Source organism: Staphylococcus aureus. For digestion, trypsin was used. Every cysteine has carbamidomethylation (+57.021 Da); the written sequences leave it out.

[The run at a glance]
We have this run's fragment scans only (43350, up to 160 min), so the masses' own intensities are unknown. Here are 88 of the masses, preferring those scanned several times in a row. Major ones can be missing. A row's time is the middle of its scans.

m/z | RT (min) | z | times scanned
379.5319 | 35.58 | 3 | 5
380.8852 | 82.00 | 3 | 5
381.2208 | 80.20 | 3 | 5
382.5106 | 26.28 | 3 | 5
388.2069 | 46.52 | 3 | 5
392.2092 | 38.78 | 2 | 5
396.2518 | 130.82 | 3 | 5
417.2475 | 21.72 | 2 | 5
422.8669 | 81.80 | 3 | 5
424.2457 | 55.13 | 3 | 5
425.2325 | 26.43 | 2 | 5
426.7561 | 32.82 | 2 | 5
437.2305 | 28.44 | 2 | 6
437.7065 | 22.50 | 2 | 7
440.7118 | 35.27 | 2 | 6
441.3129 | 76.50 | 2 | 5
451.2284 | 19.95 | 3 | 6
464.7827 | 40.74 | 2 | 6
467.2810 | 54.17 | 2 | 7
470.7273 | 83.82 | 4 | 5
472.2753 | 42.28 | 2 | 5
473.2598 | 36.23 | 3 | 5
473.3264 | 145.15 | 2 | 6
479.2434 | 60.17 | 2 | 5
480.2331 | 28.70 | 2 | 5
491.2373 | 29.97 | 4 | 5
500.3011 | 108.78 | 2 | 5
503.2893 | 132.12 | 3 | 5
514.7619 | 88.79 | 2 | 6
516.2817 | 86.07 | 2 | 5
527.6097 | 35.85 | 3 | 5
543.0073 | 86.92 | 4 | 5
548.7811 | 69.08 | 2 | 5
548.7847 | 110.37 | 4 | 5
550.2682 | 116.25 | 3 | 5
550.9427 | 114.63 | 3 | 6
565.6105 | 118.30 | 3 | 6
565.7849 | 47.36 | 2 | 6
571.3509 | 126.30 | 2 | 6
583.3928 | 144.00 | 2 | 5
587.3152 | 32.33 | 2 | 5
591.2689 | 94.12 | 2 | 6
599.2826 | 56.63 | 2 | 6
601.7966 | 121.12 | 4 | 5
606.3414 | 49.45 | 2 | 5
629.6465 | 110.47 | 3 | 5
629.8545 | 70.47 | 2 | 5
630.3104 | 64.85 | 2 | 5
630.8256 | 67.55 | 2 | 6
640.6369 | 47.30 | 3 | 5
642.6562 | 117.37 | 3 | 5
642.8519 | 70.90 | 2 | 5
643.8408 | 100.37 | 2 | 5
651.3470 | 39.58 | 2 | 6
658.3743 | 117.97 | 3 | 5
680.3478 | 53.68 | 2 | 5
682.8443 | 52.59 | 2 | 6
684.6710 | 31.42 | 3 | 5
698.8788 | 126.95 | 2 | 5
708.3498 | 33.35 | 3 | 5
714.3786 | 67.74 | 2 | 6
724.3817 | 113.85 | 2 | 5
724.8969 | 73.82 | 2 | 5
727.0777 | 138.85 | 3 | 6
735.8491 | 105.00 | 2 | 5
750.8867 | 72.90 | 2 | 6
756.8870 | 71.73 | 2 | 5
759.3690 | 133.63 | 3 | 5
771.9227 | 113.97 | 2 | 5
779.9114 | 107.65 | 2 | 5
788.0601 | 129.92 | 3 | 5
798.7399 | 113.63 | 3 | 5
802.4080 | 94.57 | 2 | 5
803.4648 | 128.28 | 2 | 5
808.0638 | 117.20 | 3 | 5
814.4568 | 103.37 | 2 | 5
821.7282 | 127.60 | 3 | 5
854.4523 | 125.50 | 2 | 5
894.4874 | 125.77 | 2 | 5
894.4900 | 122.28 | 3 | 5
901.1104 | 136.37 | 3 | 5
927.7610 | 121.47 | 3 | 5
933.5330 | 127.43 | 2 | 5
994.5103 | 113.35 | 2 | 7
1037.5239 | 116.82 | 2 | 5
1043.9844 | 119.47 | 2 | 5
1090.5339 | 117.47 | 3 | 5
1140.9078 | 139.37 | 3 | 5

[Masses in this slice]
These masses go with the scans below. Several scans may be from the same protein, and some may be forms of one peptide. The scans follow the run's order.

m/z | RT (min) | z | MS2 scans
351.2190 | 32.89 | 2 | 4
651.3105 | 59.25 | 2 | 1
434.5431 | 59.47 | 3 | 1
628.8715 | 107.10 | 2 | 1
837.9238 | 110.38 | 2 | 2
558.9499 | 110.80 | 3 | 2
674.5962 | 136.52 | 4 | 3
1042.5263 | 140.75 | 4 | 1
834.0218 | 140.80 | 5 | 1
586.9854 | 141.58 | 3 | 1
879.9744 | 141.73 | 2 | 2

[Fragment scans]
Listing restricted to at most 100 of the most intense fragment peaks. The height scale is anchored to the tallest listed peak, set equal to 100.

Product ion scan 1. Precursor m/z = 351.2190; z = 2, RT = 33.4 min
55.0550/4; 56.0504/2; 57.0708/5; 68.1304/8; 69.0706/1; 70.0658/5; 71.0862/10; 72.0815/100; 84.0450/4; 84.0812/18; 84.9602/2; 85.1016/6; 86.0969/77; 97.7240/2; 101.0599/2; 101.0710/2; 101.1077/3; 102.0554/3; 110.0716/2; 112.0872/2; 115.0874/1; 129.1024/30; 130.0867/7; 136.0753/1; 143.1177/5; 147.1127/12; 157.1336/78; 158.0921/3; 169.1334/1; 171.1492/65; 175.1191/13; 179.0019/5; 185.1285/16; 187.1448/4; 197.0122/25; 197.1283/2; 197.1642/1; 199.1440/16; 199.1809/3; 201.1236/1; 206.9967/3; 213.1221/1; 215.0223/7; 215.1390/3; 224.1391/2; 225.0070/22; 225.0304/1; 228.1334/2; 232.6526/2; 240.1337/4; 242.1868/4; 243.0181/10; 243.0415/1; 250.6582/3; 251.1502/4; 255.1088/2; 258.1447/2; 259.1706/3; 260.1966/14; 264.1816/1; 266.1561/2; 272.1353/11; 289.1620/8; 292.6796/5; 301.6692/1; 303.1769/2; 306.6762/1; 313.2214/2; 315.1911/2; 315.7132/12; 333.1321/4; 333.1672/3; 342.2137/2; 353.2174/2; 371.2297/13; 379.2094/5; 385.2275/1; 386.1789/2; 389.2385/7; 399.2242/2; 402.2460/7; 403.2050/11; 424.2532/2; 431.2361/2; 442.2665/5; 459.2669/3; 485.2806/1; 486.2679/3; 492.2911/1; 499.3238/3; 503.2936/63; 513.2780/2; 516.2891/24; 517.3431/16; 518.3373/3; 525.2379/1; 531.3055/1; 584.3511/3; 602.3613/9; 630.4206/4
Assignments: no assignments
Peptide matches: unassigned

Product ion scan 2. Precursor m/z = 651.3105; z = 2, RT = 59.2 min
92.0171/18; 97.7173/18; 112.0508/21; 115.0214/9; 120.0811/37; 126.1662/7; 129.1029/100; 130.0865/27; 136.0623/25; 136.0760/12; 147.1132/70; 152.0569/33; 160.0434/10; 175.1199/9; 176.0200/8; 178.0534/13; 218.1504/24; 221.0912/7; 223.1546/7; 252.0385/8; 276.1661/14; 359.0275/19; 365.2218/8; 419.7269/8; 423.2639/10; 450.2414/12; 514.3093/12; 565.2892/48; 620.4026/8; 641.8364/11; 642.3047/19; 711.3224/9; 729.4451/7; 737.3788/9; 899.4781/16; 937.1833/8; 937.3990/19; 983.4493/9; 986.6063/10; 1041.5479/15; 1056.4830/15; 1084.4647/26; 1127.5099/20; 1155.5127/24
Assignments: 147.1132 y1 +K, 218.1504 y2 +A, 365.2218 y3 +F, 899.4781 y8, 450.2414 y8++, 565.2892 y10++ +TE, 937.3990 b9, 1084.4647 b10 +F, 1155.5127 b11 +A, 129.1029 y1-H2O, 130.0865 y1-NH3, 1056.4830 a10, 1127.5099 a11, 642.3047 precursor-H2O++, 221.0912 internal-YG, 120.0811 immonium F, 136.0760 immonium Y
Peptide matches:
#1 GDTEGRYGTFAK, 0.90
From: Uncharacterized protein SAV1875 (SAV1875, P0A0K0)

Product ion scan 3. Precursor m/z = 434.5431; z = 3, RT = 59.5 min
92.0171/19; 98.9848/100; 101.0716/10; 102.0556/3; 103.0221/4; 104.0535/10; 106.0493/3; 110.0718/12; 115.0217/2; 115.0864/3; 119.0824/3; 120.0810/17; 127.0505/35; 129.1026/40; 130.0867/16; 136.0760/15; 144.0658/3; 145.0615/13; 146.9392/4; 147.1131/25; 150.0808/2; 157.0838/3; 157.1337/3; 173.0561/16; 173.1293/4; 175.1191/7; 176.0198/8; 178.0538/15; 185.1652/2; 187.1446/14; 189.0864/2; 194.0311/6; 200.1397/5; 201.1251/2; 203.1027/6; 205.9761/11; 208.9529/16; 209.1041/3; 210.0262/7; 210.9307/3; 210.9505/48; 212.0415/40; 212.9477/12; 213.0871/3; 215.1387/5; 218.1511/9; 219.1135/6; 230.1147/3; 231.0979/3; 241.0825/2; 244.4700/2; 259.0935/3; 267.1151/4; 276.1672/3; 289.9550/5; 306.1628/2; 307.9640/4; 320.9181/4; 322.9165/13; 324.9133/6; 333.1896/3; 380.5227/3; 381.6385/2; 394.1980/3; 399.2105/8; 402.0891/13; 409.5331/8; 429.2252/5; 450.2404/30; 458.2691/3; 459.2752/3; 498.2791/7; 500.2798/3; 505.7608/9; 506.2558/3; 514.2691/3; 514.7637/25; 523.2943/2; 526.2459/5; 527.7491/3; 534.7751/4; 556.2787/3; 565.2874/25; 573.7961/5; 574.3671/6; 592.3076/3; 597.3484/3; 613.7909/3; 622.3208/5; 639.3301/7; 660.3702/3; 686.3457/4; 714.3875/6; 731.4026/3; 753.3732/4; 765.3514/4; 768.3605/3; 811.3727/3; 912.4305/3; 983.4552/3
The same neutral mass as scan 2, at another charge and at about the same time. Shared peaks include that scan's y1, y2, y8++ and y10++.
Assignments: 147.1131 y1 +K, 218.1511 y2 +A, 523.2943 y5 +GTF, 686.3457 y6 +Y, 450.2404 y8++ +GR, 514.7637 y9++ +E, 565.2874 y10++ +T, 173.0561 b2 +GD, 129.1026 y1-H2O, 130.0867 y1-NH3, 200.1397 y2-H2O, 201.1251 y2-NH3, 506.2558 y5-NH3, 505.7608 y9-H2O++, 556.2787 y10-H2O++, 613.7909 y11-H2O++, 145.0615 a2, 102.0556 immonium E, 120.0810 immonium F, 136.0760 immonium Y
Peptide matches:
#1 GDTEGRYGTFAK, 0.99
From: Uncharacterized protein SAV1875 (SAV1875, P0A0K0)

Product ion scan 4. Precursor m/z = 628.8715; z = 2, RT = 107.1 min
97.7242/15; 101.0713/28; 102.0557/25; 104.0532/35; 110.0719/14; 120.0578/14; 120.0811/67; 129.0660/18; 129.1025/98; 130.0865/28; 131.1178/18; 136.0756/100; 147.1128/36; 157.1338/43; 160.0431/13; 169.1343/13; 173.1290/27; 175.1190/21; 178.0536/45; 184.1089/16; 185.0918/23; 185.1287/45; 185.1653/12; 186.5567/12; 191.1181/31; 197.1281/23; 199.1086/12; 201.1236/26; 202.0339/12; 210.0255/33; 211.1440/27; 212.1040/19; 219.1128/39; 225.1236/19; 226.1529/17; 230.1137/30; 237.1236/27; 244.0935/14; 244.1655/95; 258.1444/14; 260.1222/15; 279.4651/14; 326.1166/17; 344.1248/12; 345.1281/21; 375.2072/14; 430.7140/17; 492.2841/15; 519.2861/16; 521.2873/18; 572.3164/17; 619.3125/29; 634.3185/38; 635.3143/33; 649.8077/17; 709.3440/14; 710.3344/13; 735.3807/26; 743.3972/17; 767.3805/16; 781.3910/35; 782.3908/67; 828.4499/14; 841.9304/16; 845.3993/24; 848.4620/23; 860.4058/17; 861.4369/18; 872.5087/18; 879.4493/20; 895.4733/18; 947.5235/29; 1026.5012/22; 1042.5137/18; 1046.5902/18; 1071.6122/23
Assignments: 175.1190 y1 +R, 572.3164 y5, 735.3807 y6 +Y, 848.4620 y7 +L, 947.5235 y8 +V, 1046.5902 y9 +V, 211.1440 b2 +LP, 136.0756 immonium Y
Peptide matches:
#1 LPVVLYNVPSR, 0.90
From: 4-hydroxy-tetrahydrodipicolinate synthase (dapA, P63947)

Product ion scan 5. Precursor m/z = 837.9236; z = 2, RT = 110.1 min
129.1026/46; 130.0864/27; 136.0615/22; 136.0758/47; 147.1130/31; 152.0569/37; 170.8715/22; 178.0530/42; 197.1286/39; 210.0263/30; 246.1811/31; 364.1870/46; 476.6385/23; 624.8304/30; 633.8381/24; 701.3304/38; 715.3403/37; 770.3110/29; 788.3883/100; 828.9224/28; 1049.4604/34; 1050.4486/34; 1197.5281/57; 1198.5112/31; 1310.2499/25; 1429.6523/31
Assignments: 147.1130 y1 +K, 246.1811 y2 +V, 624.8304 y10++, 788.3883 y13++ +PDD, 197.1286 b2 +VP, 770.3110 b7, 1429.6523 b12, 715.3403 b12++, 129.1026 y1-H2O, 130.0864 y1-NH3, 828.9224 precursor-H2O++
Peptide matches:
#1 VPDDLDDFNREIVK, 0.90
From: Uncharacterized protein SAV1875 (SAV1875, P0A0K0)

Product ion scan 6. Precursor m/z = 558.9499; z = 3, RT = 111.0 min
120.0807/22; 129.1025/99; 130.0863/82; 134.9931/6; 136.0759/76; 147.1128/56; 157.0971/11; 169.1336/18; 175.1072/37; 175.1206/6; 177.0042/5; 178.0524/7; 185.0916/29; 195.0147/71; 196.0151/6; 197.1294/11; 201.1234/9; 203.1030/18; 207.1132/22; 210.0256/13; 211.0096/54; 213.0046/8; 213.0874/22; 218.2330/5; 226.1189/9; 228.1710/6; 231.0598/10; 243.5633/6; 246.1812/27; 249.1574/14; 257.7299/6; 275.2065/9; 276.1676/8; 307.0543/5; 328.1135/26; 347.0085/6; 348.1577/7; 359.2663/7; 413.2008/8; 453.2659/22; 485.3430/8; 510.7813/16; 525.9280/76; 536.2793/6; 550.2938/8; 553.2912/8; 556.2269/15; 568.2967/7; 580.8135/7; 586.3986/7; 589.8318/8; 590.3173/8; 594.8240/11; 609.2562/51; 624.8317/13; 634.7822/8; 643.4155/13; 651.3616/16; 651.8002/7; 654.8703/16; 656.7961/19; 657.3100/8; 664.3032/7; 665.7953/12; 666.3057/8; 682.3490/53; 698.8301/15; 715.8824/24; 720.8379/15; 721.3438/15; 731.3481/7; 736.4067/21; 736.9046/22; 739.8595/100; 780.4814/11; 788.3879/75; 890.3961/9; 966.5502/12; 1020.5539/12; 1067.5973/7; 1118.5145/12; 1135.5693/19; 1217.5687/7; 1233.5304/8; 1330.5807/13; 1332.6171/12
Same neutral mass as scan 5, in a different charge state. Shared peaks include scan 5's b2, y1, y2, y10++ and y13++.
Assignments: 147.1128 y1 +K, 246.1812 y2 +V, 359.2663 y3 +I, 453.2659 y7++, 1020.5539 y8 +D, 510.7813 y8++, 1135.5693 y9 +D, 568.2967 y9++, 624.8317 y10++ +L, 682.3490 y11++ +D, 739.8595 y12++ +D, 788.3879 y13++ +P, 525.9280 y13+++, 197.1294 b2 +VP, 129.1025 y1-H2O, 130.0863 y1-NH3, 228.1710 y2-H2O, 731.3481 y12-NH3++, 169.1336 a2, 328.1135 internal-PDD, 556.2269 internal-PDDLD, 120.0807 immonium F
Peptide matches:
#1 VPDDLDDFNREIVK, 0.99
From: Uncharacterized protein SAV1875 (SAV1875, P0A0K0)

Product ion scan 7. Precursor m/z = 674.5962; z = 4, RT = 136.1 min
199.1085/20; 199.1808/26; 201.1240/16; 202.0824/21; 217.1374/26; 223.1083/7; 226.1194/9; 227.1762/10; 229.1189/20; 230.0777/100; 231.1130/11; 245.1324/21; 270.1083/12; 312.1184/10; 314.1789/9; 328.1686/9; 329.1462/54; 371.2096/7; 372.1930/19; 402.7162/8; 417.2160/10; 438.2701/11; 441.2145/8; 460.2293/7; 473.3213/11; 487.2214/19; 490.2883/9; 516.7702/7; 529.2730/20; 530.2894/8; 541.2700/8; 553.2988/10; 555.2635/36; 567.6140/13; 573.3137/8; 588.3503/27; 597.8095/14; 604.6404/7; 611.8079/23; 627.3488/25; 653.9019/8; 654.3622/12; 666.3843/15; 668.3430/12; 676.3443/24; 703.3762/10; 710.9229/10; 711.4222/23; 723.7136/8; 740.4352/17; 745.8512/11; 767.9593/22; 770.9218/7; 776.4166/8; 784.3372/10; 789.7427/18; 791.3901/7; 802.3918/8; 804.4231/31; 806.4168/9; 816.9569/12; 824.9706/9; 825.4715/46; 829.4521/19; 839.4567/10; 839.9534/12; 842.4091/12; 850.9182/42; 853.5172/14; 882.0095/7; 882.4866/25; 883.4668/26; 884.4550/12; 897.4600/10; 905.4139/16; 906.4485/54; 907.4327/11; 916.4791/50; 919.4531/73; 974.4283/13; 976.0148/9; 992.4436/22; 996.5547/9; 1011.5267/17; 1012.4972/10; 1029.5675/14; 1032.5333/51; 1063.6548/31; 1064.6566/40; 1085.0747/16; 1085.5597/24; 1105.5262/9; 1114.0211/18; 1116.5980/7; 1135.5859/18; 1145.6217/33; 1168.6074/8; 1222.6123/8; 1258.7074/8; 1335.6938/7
Assignments: 473.3213 y4, 588.3503 y5 +D, 703.3762 y6 +D, 804.4231 y7 +T, 402.7162 y7++, 919.4531 y8 +D, 460.2293 y8++, 1032.5333 y9 +I, 516.7702 y9++, 1145.6217 y10 +L, 573.3137 y10++, 1258.7074 y11 +I, 770.9218 y14++ +GPQ, 839.4567 y15++ +H, 976.0148 y17++ +IC, 1011.5267 y18++ +A, 1085.0747 y19++ +F, 723.7136 y19+++, 1135.5859 y20++ +T, 789.7427 y21+++ +P, 230.0777 b2 +ND, 329.1462 b3 +V, 312.1184 b3-NH3, 202.0824 a2, 417.2160 internal-PTFA, 839.9534 y15++ isotope
Peptide matches:
#1 NDVPTFAICHGPQILIDTDDLKGR, 0.99
From: Uncharacterized protein SAV1875 (SAV1875, P0A0K0)

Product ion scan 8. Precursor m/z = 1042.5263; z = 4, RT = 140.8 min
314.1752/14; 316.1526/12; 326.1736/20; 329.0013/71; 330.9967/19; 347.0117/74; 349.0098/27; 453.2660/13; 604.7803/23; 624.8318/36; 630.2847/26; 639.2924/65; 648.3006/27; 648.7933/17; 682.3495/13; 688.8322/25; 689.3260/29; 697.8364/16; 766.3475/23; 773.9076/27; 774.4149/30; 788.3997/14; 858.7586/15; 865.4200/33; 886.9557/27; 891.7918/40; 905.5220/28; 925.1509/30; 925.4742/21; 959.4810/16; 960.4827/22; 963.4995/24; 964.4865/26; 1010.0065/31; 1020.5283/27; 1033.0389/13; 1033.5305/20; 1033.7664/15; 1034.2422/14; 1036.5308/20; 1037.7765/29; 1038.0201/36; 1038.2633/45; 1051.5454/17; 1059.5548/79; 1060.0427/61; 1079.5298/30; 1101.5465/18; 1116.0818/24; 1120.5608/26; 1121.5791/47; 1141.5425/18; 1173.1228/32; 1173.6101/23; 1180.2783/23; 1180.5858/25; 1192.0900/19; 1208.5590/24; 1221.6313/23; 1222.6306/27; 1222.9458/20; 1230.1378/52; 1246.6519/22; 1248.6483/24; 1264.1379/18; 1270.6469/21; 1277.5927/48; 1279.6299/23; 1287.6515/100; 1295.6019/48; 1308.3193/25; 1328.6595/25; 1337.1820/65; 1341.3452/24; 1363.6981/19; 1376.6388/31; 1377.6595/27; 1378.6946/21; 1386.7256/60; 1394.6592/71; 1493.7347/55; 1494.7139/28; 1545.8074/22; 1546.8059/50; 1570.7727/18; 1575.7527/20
Assignments: 905.5220 y7, 453.2660 y7++, 1020.5283 y8 +D, 1248.6483 y10 +LD, 624.8318 y10++, 1363.6981 y11 +D, 682.3495 y11++, 1575.7527 y13 +PD, 788.3997 y13++, 959.4810 y16++ +SRV, 1010.0065 y17++ +T, 1059.5548 y18++ +V, 1116.0818 y19++ +I, 1173.1228 y20++ +N, 1230.1378 y21++ +N, 1287.6515 y22++ +D, 858.7586 y22+++, 1337.1820 y23++ +V, 891.7918 y23+++, 1386.7256 y24++ +V, 1222.6306 y33+++, 316.1526 b3 +DLS, 766.3475 b8, 865.4200 b9 +V, 964.4865 b10 +V, 1079.5298 b11 +D, 1208.5590 b12 +E, 604.7803 b12++, 1295.6019 b13 +S, 648.3006 b13++, 1394.6592 b14 +V, 697.8364 b14++, 1493.7347 b15 +V, 1221.6313 y21-NH3++, 1328.6595 y23-NH3++, 1277.5927 b13-H2O, 639.2924 b13-H2O++, 1376.6388 b14-H2O, 688.8322 b14-H2O++, 689.3260 b14-NH3++, 1037.7765 precursor-H2O++++, 1038.0201 precursor-NH3++++, 314.1752 internal-VVD, 1038.2633 precursor-NH3++++ isotope
Peptide matches:
#1 DLSNAGAHVVDESVVVDNNIVTSRVPDDLDDFNREIVK selected as M+1, 0.99
From: Uncharacterized protein SAV1875 (SAV1875, P0A0K0)

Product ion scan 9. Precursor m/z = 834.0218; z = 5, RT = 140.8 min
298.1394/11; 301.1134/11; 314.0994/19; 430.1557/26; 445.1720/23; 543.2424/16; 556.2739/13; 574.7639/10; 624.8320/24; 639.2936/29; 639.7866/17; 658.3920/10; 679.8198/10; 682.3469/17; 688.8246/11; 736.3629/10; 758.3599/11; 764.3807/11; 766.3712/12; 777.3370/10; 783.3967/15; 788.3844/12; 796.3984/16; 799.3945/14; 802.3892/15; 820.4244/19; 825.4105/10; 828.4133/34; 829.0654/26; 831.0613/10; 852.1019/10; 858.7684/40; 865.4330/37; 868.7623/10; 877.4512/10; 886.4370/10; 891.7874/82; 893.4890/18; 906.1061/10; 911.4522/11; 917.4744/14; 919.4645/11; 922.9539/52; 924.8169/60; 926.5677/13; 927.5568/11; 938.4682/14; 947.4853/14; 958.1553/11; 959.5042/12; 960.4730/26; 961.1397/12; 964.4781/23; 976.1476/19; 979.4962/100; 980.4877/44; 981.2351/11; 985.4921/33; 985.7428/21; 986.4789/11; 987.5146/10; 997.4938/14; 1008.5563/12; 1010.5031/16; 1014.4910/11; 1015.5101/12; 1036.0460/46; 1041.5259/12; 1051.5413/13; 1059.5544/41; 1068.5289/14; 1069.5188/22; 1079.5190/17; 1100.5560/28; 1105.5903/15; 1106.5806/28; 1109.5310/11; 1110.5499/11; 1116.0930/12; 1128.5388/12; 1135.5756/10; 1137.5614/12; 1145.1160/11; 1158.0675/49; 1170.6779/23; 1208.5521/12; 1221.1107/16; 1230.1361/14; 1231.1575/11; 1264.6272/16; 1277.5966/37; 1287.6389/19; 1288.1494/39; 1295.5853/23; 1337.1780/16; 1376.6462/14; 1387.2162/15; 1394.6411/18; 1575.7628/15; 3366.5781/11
Relative to scan 6, the neutral mass is about 2491.24 Da heavier. The peaks in common include that scan's y9, y10++, y11++ and y13++.
Assignments: 1135.5756 y9, 624.8320 y10++ +L, 682.3469 y11++ +D, 1575.7628 y13 +PD, 788.3844 y13++, 959.5042 y16++ +SRV, 1059.5544 y18++ +VT, 1116.0930 y19++ +I, 1230.1361 y21++ +NN, 820.4244 y21+++, 1287.6389 y22++ +D, 858.7684 y22+++, 1337.1780 y23++ +V, 891.7874 y23+++, 924.8169 y24+++ +V, 865.4330 b9, 964.4781 b10 +V, 1079.5190 b11 +D, 1208.5521 b12 +E, 1295.5853 b13 +S, 1394.6411 b14 +V, 911.4522 b18++, 1221.1107 y21-H2O++, 298.1394 b3-H2O, 1277.5966 b13-H2O, 639.2936 b13-H2O++, 639.7866 b13-NH3++, 1376.6462 b14-H2O, 688.8246 b14-H2O++, 1288.1494 y22++ isotope
Peptide matches:
#1 DLSNAGAHVVDESVVVDNNIVTSRVPDDLDDFNREIVK, 0.90
From: Uncharacterized protein SAV1875 (SAV1875, P0A0K0)

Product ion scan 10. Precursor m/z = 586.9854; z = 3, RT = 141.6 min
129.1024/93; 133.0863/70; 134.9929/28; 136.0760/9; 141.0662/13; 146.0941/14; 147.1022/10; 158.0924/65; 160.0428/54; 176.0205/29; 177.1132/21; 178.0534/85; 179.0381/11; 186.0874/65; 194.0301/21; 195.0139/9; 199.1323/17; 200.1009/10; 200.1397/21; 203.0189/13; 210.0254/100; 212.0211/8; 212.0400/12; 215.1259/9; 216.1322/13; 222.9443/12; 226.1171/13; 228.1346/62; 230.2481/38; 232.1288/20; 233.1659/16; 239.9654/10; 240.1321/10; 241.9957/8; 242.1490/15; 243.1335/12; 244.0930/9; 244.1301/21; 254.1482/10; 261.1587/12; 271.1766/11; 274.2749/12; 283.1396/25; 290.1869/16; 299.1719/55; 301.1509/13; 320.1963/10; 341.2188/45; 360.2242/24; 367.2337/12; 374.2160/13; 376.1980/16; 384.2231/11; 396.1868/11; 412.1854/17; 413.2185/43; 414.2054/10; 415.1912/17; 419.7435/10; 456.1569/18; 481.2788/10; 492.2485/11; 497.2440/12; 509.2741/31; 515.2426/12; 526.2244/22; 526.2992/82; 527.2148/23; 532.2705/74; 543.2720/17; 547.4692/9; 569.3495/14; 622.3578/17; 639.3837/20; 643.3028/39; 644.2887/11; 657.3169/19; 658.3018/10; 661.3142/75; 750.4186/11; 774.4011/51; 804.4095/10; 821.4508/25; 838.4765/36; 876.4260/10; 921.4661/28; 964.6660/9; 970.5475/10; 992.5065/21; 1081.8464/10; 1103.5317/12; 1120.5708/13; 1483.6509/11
Assignments: 232.1288 y2 +NV, 360.2242 y3 +K, 532.2705 y5 +GD, 661.3142 y6 +E, 774.4011 y7 +L, 921.4661 y8 +F, 992.5065 y9 +A, 1120.5708 y10 +Q, 186.0874 b2 +NA, 299.1719 b3 +I, 413.2185 b4 +N, 526.2992 b5 +L, 639.3837 b6 +L, 838.4765 b8 +QA, 515.2426 y5-NH3, 643.3028 y6-H2O, 644.2887 y6-NH3, 1103.5317 y10-NH3, 396.1868 b4-NH3, 509.2741 b5-NH3, 622.3578 b6-NH3, 750.4186 b7-NH3, 821.4508 b8-NH3, 158.0924 a2, 271.1766 a3, 301.1509 internal-GDK, 341.2188 internal-INL, 415.1912 internal-GDKN
Peptide matches:
#1 NAINLLQAFLEGDKNV, 0.99
From: dITP/XTP pyrophosphatase (G0004_09490, A0A6B5TSS5)

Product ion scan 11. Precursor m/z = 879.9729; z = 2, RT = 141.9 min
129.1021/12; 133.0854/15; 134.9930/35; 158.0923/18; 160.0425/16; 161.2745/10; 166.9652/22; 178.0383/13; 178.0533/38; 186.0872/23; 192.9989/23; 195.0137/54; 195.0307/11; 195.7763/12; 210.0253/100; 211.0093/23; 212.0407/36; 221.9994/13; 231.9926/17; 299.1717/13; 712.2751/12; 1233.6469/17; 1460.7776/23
Assignments: 1233.6469 y11, 1460.7776 y13 +NL, 186.0872 b2 +NA, 299.1717 b3 +I, 158.0923 a2
Peptide matches:
#1 NAINLLQAFLEGDKNV, 0.60
#2 anything else, 0.40
From: dITP/XTP pyrophosphatase (G0004_09490, A0A6B5TSS5), if the peptide is right

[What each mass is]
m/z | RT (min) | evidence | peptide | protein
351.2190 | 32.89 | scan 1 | not assigned | -
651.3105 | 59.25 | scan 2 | GDTEGRYGTFAK | SAV1875
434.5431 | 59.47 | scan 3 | GDTEGRYGTFAK | SAV1875
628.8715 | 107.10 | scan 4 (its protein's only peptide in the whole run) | LPVVLYNVPSR | dapA (rests on one peptide)
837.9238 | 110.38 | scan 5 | VPDDLDDFNREIVK | SAV1875
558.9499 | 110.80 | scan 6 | VPDDLDDFNREIVK | SAV1875
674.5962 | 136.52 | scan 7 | NDVPTFAICHGPQILIDTDDLKGR | SAV1875
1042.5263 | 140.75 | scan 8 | DLSNAGAHVVDESVVVDNNIVTSRVPDDLDDFNREIVK selected as M+1 | SAV1875
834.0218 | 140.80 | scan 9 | DLSNAGAHVVDESVVVDNNIVTSRVPDDLDDFNREIVK | SAV1875
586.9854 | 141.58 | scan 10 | NAINLLQAFLEGDKNV | dITP/XTP pyrophosphatase (A0A6B5TSS5)
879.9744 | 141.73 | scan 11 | NAINLLQAFLEGDKNV (uncertain) | dITP/XTP pyrophosphatase (A0A6B5TSS5), if the peptide is right

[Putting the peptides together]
- Scans 2, 3, 5, 6, 7, 8 and 9: 4 peptides of Uncharacterized protein SAV1875 (SAV1875, P0A0K0). These scans cover residues 81-92, 97-120 and 131-168 of its 171 residues.